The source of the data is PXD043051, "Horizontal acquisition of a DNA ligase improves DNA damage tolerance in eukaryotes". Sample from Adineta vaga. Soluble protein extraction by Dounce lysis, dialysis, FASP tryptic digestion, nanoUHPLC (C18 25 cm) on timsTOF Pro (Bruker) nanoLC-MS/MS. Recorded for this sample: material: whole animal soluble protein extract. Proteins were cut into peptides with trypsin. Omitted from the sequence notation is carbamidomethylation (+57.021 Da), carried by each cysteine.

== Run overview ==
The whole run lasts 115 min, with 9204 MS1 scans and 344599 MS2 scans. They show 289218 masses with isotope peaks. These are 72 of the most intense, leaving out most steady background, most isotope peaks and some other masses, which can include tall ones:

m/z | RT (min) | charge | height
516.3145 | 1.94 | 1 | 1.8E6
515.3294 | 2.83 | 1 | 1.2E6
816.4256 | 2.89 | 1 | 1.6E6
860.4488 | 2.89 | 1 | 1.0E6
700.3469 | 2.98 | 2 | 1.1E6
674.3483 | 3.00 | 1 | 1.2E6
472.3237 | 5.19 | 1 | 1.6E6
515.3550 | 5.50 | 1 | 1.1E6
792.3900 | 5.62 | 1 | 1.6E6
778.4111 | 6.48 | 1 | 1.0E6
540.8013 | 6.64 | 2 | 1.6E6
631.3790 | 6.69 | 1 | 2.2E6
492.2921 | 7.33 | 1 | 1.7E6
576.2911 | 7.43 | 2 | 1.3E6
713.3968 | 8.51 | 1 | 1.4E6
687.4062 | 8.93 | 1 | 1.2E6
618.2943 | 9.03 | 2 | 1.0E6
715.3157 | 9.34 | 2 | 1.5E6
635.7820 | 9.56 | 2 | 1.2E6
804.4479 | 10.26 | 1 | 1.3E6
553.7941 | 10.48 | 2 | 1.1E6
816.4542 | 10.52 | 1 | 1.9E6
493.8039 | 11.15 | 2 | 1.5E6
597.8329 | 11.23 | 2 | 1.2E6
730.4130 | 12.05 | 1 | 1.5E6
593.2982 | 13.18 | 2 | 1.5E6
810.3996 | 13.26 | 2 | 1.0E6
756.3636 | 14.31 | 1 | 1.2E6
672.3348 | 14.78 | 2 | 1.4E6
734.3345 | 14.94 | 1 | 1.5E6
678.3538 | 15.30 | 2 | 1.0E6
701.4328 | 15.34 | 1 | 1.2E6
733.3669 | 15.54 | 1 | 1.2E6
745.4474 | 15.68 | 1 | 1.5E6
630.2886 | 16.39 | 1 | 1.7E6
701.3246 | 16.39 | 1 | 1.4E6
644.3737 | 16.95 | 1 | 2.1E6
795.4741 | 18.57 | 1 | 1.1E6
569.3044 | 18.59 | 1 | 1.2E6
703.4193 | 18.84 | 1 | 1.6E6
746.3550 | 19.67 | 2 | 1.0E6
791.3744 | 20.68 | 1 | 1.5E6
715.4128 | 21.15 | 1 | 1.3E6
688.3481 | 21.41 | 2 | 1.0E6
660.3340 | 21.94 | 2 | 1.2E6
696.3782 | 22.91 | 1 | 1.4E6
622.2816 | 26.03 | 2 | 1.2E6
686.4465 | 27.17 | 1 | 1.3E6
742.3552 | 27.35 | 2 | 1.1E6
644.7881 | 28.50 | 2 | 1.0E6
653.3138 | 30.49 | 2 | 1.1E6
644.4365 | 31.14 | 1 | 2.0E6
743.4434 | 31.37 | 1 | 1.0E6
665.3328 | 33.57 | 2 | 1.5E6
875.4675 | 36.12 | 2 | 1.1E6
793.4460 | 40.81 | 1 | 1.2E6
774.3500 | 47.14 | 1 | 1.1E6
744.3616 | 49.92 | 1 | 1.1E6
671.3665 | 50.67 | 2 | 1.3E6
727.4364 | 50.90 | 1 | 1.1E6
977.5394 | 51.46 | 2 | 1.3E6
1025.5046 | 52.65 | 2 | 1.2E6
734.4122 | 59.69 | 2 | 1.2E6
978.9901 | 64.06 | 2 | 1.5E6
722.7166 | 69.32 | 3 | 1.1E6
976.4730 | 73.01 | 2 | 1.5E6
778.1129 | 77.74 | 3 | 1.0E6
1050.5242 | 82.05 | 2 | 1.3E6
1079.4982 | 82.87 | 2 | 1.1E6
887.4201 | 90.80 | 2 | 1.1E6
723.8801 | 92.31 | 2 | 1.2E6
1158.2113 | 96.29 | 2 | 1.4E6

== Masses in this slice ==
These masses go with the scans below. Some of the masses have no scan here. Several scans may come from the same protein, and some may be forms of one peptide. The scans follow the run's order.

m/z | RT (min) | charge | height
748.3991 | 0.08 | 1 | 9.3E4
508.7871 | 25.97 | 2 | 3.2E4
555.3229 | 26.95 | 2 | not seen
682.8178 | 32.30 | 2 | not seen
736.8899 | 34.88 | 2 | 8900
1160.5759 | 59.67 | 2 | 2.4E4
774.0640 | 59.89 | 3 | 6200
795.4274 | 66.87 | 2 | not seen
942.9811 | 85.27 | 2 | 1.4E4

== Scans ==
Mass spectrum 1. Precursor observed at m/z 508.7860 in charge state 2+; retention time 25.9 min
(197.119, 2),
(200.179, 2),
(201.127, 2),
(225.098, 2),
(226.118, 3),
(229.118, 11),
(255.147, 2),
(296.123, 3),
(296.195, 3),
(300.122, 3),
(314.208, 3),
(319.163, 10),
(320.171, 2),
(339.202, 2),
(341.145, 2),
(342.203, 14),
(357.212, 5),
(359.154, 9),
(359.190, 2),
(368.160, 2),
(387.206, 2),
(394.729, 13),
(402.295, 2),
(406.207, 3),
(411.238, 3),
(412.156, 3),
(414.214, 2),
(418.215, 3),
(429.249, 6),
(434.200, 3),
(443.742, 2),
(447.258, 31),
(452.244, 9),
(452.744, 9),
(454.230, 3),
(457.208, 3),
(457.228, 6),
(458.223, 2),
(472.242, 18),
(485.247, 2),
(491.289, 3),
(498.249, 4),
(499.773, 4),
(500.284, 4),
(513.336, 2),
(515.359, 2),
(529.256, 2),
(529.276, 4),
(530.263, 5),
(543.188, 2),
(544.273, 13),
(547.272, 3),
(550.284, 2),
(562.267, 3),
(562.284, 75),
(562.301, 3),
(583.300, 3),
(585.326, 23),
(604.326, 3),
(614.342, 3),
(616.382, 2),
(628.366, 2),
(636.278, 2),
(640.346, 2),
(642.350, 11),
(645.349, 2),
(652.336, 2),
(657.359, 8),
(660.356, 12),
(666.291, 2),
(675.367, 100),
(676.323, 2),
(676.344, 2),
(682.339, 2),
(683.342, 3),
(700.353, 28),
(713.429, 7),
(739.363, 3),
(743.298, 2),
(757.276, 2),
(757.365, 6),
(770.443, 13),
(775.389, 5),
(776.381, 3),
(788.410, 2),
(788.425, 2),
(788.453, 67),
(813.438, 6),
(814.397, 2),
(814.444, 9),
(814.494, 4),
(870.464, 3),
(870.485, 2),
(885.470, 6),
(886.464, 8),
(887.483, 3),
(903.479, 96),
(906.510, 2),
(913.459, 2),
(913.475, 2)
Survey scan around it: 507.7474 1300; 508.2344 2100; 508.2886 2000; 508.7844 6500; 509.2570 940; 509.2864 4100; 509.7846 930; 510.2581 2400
Best candidate: IDLLDKDGK
Match confidence: 0.99
Source protein: G-protein coupled receptors family 1 profile domain-containing protein (XAT740_LOCUS45030, A0A815YYW5, Adineta ricciae)
Ions assigned: b2 229.118, a3 314.208, y3 319.163, b3 342.203, int LDK 357.212, y7(2+) 394.729, y4-H2O 429.249, y4 447.258, y8(2+) 452.244, y8(2+)+i 452.744, int DLLD 457.228, int LDKD 472.242, y5-H2O 544.273, y5 562.284, y6-H2O 657.359, y6 675.367, y7-H2O 770.443, y7 788.453, b7 813.438, b8 870.464, y8-H2O 885.470, y8 903.479

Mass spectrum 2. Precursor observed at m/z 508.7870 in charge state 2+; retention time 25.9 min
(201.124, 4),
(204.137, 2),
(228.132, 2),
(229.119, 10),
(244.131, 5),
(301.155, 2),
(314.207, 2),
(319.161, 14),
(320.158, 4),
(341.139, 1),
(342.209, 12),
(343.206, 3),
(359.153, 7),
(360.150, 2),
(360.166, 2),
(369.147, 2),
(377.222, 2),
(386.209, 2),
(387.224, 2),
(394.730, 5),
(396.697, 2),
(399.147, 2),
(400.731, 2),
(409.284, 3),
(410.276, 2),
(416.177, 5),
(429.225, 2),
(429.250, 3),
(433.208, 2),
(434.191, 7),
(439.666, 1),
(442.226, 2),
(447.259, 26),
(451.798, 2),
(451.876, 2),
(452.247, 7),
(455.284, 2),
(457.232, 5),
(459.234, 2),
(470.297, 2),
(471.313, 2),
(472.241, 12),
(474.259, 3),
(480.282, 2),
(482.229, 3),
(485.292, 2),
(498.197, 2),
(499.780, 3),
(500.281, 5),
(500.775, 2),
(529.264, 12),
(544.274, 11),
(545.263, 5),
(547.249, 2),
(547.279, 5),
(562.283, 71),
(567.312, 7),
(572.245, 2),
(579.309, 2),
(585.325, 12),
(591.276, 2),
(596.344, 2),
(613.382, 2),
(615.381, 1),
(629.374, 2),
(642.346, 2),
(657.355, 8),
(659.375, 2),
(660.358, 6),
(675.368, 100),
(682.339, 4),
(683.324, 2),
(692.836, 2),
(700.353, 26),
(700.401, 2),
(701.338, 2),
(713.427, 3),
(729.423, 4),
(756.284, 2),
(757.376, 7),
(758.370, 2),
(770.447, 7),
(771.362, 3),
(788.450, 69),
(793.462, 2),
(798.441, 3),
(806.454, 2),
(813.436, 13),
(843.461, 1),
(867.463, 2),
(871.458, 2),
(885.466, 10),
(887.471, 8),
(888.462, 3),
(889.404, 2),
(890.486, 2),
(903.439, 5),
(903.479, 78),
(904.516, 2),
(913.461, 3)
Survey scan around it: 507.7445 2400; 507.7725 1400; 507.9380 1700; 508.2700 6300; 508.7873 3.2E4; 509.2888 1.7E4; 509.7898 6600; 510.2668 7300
Same precursor as scan 1 and at about the same time. Shared peaks include that scan's y3, y4, y5, y6, y7, y7(2+), y8 and y8(2+).
Best candidate: IDLLDKDGK
Match confidence: 0.99
Source protein: G-protein coupled receptors family 1 profile domain-containing protein (XAT740_LOCUS45030, A0A815YYW5, Adineta ricciae)
Ions assigned: a2 201.124, y2 204.137, b2 229.119, int DK 244.131, y3-H2O 301.155, a3 314.207, y3 319.161, y7(2+) 394.730, int DKDG 416.177, y4-H2O 429.250, y4 447.259, y8(2+) 452.247, b4 455.284, int DLLD 457.232, int LLDK 470.297, int LDKD 472.241, p-H2O(2+) 499.780, y5-H2O 544.274, y5-NH3 545.263, y5 562.283, y6-H2O 657.355, y6 675.368, y7-H2O 770.447, y7 788.450, b7 813.436, y8-H2O 885.466, y8 903.479

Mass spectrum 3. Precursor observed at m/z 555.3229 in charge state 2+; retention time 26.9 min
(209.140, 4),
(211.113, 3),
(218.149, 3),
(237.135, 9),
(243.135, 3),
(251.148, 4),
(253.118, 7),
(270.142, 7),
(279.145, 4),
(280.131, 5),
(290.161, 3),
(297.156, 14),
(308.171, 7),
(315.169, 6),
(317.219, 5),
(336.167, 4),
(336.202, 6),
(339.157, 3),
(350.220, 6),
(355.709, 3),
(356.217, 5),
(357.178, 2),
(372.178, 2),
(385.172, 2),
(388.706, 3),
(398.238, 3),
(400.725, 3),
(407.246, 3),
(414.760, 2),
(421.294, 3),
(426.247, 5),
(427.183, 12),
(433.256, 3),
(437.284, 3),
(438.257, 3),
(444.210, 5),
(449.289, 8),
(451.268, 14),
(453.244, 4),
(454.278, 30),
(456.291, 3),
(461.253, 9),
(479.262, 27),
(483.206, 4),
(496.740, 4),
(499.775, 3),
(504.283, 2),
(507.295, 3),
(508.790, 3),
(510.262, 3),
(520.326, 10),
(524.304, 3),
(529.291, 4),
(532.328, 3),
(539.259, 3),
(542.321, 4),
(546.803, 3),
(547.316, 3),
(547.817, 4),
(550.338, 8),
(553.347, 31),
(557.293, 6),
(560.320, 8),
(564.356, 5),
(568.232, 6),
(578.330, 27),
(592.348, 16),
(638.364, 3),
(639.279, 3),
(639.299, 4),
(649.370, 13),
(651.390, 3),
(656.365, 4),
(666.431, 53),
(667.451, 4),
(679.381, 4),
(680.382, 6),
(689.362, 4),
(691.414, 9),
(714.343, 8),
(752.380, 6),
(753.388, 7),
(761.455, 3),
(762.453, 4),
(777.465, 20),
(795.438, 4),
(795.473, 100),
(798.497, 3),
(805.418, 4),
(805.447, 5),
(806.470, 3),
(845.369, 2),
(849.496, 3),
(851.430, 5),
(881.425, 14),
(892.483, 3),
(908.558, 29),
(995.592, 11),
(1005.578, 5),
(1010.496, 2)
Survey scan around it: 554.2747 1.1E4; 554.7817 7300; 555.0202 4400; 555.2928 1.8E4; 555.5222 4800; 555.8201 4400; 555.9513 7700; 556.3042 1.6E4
Best candidate: NSIELVHVAK
Match confidence: 0.99
Source protein: Acyl-coenzyme A oxidase (EDS130_LOCUS15409, A0A813UB89, Adineta ricciae)
Ions assigned: int VH-CO 209.140, y2 218.149, int VH 237.135, int IE 243.135, b3-H2O 297.156, int HVA 308.171, b3 315.169, y3 317.219, int VHV 336.202, int LVH 350.220, int IEL 356.217, b7-NH3(2+) 388.706, y7(2+) 398.238, b4-NH3 427.183, b4 444.210, int LVHV 449.289, y4 454.278, int ELVH 479.262, p-NH3(2+) 546.803, y5 553.347, b5 557.293, b6 656.365, y6 666.431, y7-H2O 777.465, y7 795.473, b8 892.483, y8 908.558, y9 995.592

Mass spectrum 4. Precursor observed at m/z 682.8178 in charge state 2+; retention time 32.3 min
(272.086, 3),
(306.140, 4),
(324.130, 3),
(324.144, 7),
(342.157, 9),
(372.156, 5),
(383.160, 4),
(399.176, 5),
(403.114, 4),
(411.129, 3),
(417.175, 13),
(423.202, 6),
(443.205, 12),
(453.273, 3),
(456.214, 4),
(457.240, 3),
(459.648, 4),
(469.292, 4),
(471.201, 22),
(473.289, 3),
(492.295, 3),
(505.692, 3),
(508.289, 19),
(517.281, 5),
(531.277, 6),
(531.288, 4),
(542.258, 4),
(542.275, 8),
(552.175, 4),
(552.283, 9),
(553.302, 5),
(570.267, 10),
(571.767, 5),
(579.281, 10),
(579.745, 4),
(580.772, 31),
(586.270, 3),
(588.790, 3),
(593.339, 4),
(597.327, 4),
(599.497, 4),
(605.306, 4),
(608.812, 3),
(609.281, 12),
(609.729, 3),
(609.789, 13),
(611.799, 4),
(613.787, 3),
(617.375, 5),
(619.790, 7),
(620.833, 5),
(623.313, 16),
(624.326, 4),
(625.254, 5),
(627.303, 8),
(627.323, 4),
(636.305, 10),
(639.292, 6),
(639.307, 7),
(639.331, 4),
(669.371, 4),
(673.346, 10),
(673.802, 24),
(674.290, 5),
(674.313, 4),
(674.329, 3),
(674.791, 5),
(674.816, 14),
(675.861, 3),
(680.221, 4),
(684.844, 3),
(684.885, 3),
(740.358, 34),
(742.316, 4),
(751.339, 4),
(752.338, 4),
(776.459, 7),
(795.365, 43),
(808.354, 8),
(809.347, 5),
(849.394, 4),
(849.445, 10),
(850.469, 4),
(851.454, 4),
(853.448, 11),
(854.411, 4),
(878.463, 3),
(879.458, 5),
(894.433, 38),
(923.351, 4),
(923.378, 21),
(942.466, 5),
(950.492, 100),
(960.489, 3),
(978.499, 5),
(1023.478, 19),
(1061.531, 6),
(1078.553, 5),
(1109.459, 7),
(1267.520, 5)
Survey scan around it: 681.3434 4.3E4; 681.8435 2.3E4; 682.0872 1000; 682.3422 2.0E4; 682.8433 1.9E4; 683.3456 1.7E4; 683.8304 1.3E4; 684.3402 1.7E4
Best candidate: FGHEVGDN(+0.98)GYLR
Match confidence: 0.99
Source protein: a variant or close relative of Acyl-coenzyme A oxidase (EDS130_LOCUS15409, A0A813UB89, Adineta ricciae)
Ions assigned: int GHE 324.130, b3-H2O 324.144, b3 342.157, int GHEV 423.202, a4 443.205, b4 471.201, y4 508.289, a5 542.275, b5 570.267, y10-H2O(2+) 571.767, y10(2+) 580.772, y11(2+) 609.281, y11(2+)+i 609.789, y5 623.313, b7 742.316, y7 795.365, y8 894.433, y9 1023.478

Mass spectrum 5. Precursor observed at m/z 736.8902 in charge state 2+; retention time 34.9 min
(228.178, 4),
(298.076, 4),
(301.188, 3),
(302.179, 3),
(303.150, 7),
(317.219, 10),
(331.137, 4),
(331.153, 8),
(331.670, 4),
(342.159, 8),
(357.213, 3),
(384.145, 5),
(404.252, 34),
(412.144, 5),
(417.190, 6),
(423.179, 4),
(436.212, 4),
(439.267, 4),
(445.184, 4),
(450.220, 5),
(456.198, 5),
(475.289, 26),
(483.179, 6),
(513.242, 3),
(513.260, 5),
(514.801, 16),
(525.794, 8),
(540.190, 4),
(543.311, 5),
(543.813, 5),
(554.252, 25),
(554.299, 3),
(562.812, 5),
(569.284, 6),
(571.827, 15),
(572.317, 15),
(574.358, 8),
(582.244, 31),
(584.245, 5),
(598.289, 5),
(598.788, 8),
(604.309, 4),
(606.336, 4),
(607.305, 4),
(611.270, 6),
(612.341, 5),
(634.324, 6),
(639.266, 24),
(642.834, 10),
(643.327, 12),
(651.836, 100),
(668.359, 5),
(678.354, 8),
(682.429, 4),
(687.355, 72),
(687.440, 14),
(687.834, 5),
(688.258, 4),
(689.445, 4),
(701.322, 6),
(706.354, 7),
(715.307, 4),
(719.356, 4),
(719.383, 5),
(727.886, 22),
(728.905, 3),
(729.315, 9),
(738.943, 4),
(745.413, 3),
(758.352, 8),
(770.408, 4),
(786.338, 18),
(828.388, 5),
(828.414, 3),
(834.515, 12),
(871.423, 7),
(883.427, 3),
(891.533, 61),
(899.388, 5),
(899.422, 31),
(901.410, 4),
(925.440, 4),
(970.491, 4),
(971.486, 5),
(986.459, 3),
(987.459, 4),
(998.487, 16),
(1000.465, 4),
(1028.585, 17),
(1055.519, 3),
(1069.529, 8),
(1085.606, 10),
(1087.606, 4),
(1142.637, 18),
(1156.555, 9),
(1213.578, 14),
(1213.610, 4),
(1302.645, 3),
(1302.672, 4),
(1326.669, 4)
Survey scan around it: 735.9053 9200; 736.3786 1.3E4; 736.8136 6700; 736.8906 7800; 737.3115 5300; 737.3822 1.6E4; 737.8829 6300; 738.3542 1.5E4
Best candidate: VACGGHGFLVASGIK
Match confidence: 0.99
Source protein: Acyl-coenzyme A oxidase (EDS130_LOCUS15409, A0A813UB89, Adineta ricciae)
Ions assigned: a3 303.150, y3 317.219, int HGF 342.159, y4 404.252, int CGGH 412.144, a5 417.190, b5 445.184, b9(2+) 450.220, y5 475.289, y10(2+) 514.801, y11(2+) 543.311, y11(2+)+i 543.813, a6 554.252, y12-H2O(2+) 562.812, y12(2+) 571.827, y6 574.358, b6 582.244, b13-H2O(2+) 598.289, a7 611.270, b7 639.266, y13-H2O(2+) 642.834, y13-NH3(2+) 643.327, y13(2+) 651.836, y14-H2O(2+) 678.354, y14(2+) 687.355, y7 687.440, p-H2O(2+) 727.886, b8 786.338, y8 834.515, a9 871.423, y9 891.533, b9 899.422, a10 970.491, b10 998.487, y10 1028.585, b11 1069.529, y11 1085.606, y12 1142.637, b12 1156.555, b13 1213.578, y13 1302.672, b14 1326.669

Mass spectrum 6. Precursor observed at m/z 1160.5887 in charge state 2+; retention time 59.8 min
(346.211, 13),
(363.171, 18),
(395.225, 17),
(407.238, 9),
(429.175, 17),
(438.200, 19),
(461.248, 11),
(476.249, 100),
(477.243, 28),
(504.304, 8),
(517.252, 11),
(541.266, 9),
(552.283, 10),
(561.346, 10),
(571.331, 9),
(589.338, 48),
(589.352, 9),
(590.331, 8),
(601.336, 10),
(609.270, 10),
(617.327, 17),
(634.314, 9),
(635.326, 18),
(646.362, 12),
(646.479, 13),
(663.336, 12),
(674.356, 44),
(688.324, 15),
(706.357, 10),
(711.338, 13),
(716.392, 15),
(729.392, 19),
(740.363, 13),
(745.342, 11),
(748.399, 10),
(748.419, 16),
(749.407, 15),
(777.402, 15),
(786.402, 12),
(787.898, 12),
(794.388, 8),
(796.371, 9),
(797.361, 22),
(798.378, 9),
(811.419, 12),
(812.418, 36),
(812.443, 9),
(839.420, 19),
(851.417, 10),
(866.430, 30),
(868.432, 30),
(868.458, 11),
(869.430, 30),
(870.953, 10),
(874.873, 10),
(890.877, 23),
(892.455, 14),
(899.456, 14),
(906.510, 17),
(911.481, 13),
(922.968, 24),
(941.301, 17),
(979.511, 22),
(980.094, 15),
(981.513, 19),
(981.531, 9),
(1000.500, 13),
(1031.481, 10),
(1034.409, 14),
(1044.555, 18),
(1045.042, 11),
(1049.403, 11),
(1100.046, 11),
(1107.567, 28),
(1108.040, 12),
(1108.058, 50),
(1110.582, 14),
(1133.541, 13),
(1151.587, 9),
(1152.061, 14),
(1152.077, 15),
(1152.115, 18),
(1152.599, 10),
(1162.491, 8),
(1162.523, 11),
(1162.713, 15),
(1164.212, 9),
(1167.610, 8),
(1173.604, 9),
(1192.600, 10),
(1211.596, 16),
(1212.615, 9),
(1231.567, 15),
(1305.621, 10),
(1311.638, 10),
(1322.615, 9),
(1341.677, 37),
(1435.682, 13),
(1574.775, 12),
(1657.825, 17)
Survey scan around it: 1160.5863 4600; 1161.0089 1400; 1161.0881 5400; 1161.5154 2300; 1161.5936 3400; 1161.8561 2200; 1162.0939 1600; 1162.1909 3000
Best candidate: SFQIIGTYAQTELGHGSNLQR
Match confidence: 0.99
Source protein: a variant or close relative of Acyl-coenzyme A oxidase (EDS130_LOCUS15409, A0A813UB89, Adineta ricciae)
Ions assigned: b3 363.171, b4 476.249, b5-H2O 571.331, b5 589.338, y5 617.327, b6 646.362, y6 674.356, b7-H2O 729.392, y7-NH3 794.388, y7 811.419, y8-NH3 851.417, y16(2+) 866.430, y8 868.432, y8+i 869.430, b8-H2O 892.455, y17(2+) 922.968, y18(2+) 979.511, b9 981.513, y9 981.531, b19-H2O(2+) 1000.500, y20-H2O(2+) 1108.058, y10 1110.582, p-H2O(2+) 1151.587, p-NH3(2+) 1152.077, b11-H2O 1192.600, y11 1211.596, b12-NH3 1322.615, b13-NH3 1435.682, y15-NH3 1657.825

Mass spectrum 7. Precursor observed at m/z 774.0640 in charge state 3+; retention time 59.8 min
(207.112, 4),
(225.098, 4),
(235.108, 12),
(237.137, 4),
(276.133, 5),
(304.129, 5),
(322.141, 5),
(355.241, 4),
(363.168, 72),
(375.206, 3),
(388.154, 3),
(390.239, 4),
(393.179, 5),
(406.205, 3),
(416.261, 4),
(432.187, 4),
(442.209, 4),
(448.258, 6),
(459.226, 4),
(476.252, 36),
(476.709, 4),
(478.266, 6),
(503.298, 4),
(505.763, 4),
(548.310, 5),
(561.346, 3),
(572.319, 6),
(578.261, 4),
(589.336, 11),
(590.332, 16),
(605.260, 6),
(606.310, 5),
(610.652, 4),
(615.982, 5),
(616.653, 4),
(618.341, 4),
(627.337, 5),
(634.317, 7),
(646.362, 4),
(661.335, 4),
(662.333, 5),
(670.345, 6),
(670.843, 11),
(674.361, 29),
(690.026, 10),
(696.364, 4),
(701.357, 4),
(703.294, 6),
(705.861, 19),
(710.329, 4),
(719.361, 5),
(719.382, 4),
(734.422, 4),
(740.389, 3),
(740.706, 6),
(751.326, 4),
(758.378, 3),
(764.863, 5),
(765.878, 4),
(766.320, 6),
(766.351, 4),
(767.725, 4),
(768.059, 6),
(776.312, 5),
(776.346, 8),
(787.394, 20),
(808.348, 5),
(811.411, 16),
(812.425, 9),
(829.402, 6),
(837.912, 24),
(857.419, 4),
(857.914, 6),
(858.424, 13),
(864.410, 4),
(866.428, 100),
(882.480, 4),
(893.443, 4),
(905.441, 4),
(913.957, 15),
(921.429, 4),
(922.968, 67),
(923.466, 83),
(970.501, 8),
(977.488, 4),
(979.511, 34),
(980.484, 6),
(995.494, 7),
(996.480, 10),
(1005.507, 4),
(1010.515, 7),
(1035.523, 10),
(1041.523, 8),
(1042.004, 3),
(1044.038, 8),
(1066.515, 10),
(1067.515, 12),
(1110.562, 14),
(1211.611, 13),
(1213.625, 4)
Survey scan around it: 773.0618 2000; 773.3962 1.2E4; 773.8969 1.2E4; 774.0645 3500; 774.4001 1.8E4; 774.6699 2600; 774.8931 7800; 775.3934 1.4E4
The same neutral mass as scan 6, in a different charge state and at about the same time. Recurring here: that scan's b6, y6, y7, y10, y11, y16(2+), y17(2+) and y18(2+).
Best candidate: SFQIIGTYAQTELGHGSNLQR
Match confidence: 0.99
Source protein: a variant or close relative of Acyl-coenzyme A oxidase (EDS130_LOCUS15409, A0A813UB89, Adineta ricciae)
Ions assigned: a2 207.112, b2 235.108, int FQ 276.133, int GTY-H2O 304.129, int GTY 322.141, b3 363.168, int GTYA 393.179, y3 416.261, a4 448.258, b4-NH3 459.226, b4 476.252, b5 589.336, y11(2+) 606.310, b6 646.362, y12-H2O(2+) 661.335, y12(2+) 670.345, y6 674.361, y13(2+) 705.861, p-H2O(3+) 768.059, y14(2+) 787.394, y7 811.411, y15-NH3(2+) 829.402, y15(2+) 837.912, y16-H2O(2+) 857.419, y16-NH3(2+) 857.914, y16(2+) 866.428, b8-NH3 893.443, y17-H2O(2+) 913.957, y17(2+) 922.968, y17(2+)+i 923.466, y18-H2O(2+) 970.501, y18(2+) 979.511, y10 1110.562, y11 1211.611

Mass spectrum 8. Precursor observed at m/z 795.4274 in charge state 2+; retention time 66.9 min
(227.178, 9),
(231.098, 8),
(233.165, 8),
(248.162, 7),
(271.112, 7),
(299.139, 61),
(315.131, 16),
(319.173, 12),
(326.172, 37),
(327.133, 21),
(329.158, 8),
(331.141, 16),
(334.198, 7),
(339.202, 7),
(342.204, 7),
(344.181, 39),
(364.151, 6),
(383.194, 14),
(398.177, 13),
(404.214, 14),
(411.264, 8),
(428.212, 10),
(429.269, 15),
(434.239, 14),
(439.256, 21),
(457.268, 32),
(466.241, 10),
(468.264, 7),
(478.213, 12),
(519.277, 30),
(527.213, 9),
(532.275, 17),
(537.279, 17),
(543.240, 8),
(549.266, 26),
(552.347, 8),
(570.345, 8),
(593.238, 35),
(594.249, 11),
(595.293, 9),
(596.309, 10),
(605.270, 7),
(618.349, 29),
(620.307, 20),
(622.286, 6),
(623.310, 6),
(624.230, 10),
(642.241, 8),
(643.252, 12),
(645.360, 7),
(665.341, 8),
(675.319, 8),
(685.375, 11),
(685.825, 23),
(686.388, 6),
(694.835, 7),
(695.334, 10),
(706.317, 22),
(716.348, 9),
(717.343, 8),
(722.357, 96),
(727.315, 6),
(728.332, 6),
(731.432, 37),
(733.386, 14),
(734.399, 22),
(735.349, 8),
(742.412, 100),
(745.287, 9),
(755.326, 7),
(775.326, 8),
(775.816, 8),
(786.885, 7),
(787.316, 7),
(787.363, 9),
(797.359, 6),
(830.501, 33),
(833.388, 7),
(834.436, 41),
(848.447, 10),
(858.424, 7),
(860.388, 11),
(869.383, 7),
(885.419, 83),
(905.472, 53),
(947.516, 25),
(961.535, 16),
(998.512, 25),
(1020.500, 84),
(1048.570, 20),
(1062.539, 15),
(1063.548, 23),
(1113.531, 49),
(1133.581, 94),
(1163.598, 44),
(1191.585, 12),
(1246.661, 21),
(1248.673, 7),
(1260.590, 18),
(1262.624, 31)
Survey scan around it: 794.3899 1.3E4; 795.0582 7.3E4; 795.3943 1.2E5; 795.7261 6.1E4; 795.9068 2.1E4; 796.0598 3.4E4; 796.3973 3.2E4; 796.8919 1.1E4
Best candidate: ETLILDYPLQQEK
Match confidence: 0.99
Source protein: Acyl-coenzyme A oxidase (EDS130_LOCUS15409, A0A813UB89, Adineta ricciae)
Ions assigned: b2 231.098, b3-H2O 326.172, int PLQ 339.202, int ILD 342.204, b3 344.181, y3 404.214, a4 429.269, b4-H2O 439.256, b4 457.268, y4 532.275, b5-H2O 552.347, b5 570.345, y5 645.360, b6 685.375, y6 742.412, b7 848.447, y7 905.472, y8 1020.500, y9 1133.581, y10 1246.661
Likely co-fragmented peptide: ANEIDSMVLVGDVTK/2 at m/z 795.91, with y2 248.162, b3 315.131, b4 428.212, y5 519.277, b5 543.240, y6 618.349, y7 731.432, y8 830.501, b8 860.388, y9 961.535, y10 1048.570, y11 1163.598

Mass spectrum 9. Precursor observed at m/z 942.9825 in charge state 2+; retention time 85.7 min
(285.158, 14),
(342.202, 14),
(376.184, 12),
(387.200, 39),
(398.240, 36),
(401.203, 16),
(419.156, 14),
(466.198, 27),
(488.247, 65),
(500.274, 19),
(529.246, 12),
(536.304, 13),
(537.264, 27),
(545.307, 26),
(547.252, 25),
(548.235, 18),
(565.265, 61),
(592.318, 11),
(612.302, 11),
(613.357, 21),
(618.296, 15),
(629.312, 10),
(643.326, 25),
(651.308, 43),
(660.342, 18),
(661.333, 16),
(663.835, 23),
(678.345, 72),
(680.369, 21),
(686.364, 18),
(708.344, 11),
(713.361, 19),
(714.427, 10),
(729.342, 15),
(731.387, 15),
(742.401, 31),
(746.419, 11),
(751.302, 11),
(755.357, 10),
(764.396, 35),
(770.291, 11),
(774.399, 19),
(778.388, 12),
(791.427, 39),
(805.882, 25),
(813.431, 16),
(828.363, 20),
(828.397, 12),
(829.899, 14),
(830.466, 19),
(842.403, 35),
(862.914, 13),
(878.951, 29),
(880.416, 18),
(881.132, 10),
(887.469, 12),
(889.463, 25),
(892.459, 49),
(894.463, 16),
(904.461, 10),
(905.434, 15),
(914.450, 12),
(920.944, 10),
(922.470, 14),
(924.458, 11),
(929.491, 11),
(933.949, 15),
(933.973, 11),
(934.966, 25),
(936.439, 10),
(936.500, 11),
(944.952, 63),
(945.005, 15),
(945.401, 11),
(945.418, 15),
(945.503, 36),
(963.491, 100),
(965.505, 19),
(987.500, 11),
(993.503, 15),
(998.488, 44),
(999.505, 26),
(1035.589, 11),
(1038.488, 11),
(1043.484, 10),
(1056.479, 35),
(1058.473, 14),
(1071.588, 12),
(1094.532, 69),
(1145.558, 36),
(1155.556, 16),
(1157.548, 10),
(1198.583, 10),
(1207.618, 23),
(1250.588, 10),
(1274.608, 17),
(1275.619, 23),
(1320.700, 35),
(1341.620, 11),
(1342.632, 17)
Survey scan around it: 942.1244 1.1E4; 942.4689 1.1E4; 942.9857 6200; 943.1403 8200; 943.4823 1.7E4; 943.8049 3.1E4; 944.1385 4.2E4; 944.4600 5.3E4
Best candidate: STNYVLLMAQLYTPDR
Match confidence: 0.99
Source protein: Acyl-coenzyme A oxidase (EDS130_LOCUS15409, A0A813UB89, Adineta ricciae)
Ions assigned: y3 387.200, b4 466.198, y4 488.247, a5 537.264, b5-H2O 547.252, b5-NH3 548.235, b5 565.265, y5 651.308, b6-H2O 660.342, b6 678.345, y6 764.396, b7-NH3 774.399, b7 791.427, y7 892.459, b8-H2O 904.461, b8-NH3 905.434, b8 922.470, p-H2O(2+) 933.973, y8 963.491, b9 993.503, y9 1094.532, y10 1207.618, y11 1320.700
Likely co-fragmented peptide: NIGIFWVSCEAGTYIR/2 at m/z 943.47, with b3 285.158, b4 398.240, b5 545.307, y6 680.369, b6 731.387, y9 1056.479, y10 1155.556, y11 1341.620

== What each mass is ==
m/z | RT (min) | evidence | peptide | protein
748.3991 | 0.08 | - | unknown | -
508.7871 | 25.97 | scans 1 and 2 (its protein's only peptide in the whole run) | IDLLDKDGK | G-protein coupled receptors family 1 profile domain-containing protein (A0A815YYW5) (rests on one peptide)
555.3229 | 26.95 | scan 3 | NSIELVHVAK | Acyl-coenzyme A oxidase (A0A813UB89)
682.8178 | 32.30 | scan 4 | FGHEVGDN(+0.98)GYLR | a variant or close relative of Acyl-coenzyme A oxidase (A0A813UB89)
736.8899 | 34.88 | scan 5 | VACGGHGFLVASGIK | Acyl-coenzyme A oxidase (A0A813UB89)
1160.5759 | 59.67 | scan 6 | SFQIIGTYAQTELGHGSNLQR | a variant or close relative of Acyl-coenzyme A oxidase (A0A813UB89)
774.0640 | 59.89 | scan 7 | SFQIIGTYAQTELGHGSNLQR | a variant or close relative of Acyl-coenzyme A oxidase (A0A813UB89)
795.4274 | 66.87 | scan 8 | ETLILDYPLQQEK | Acyl-coenzyme A oxidase (A0A813UB89)
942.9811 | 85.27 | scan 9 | STNYVLLMAQLYTPDR | Acyl-coenzyme A oxidase (A0A813UB89)

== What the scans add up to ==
- Scans 3, 4, 5, 6, 7, 8 and 9: 6 peptides of Acyl-coenzyme A oxidase (EDS130_LOCUS15409, A0A813UB89, Adineta ricciae) or of its close relatives.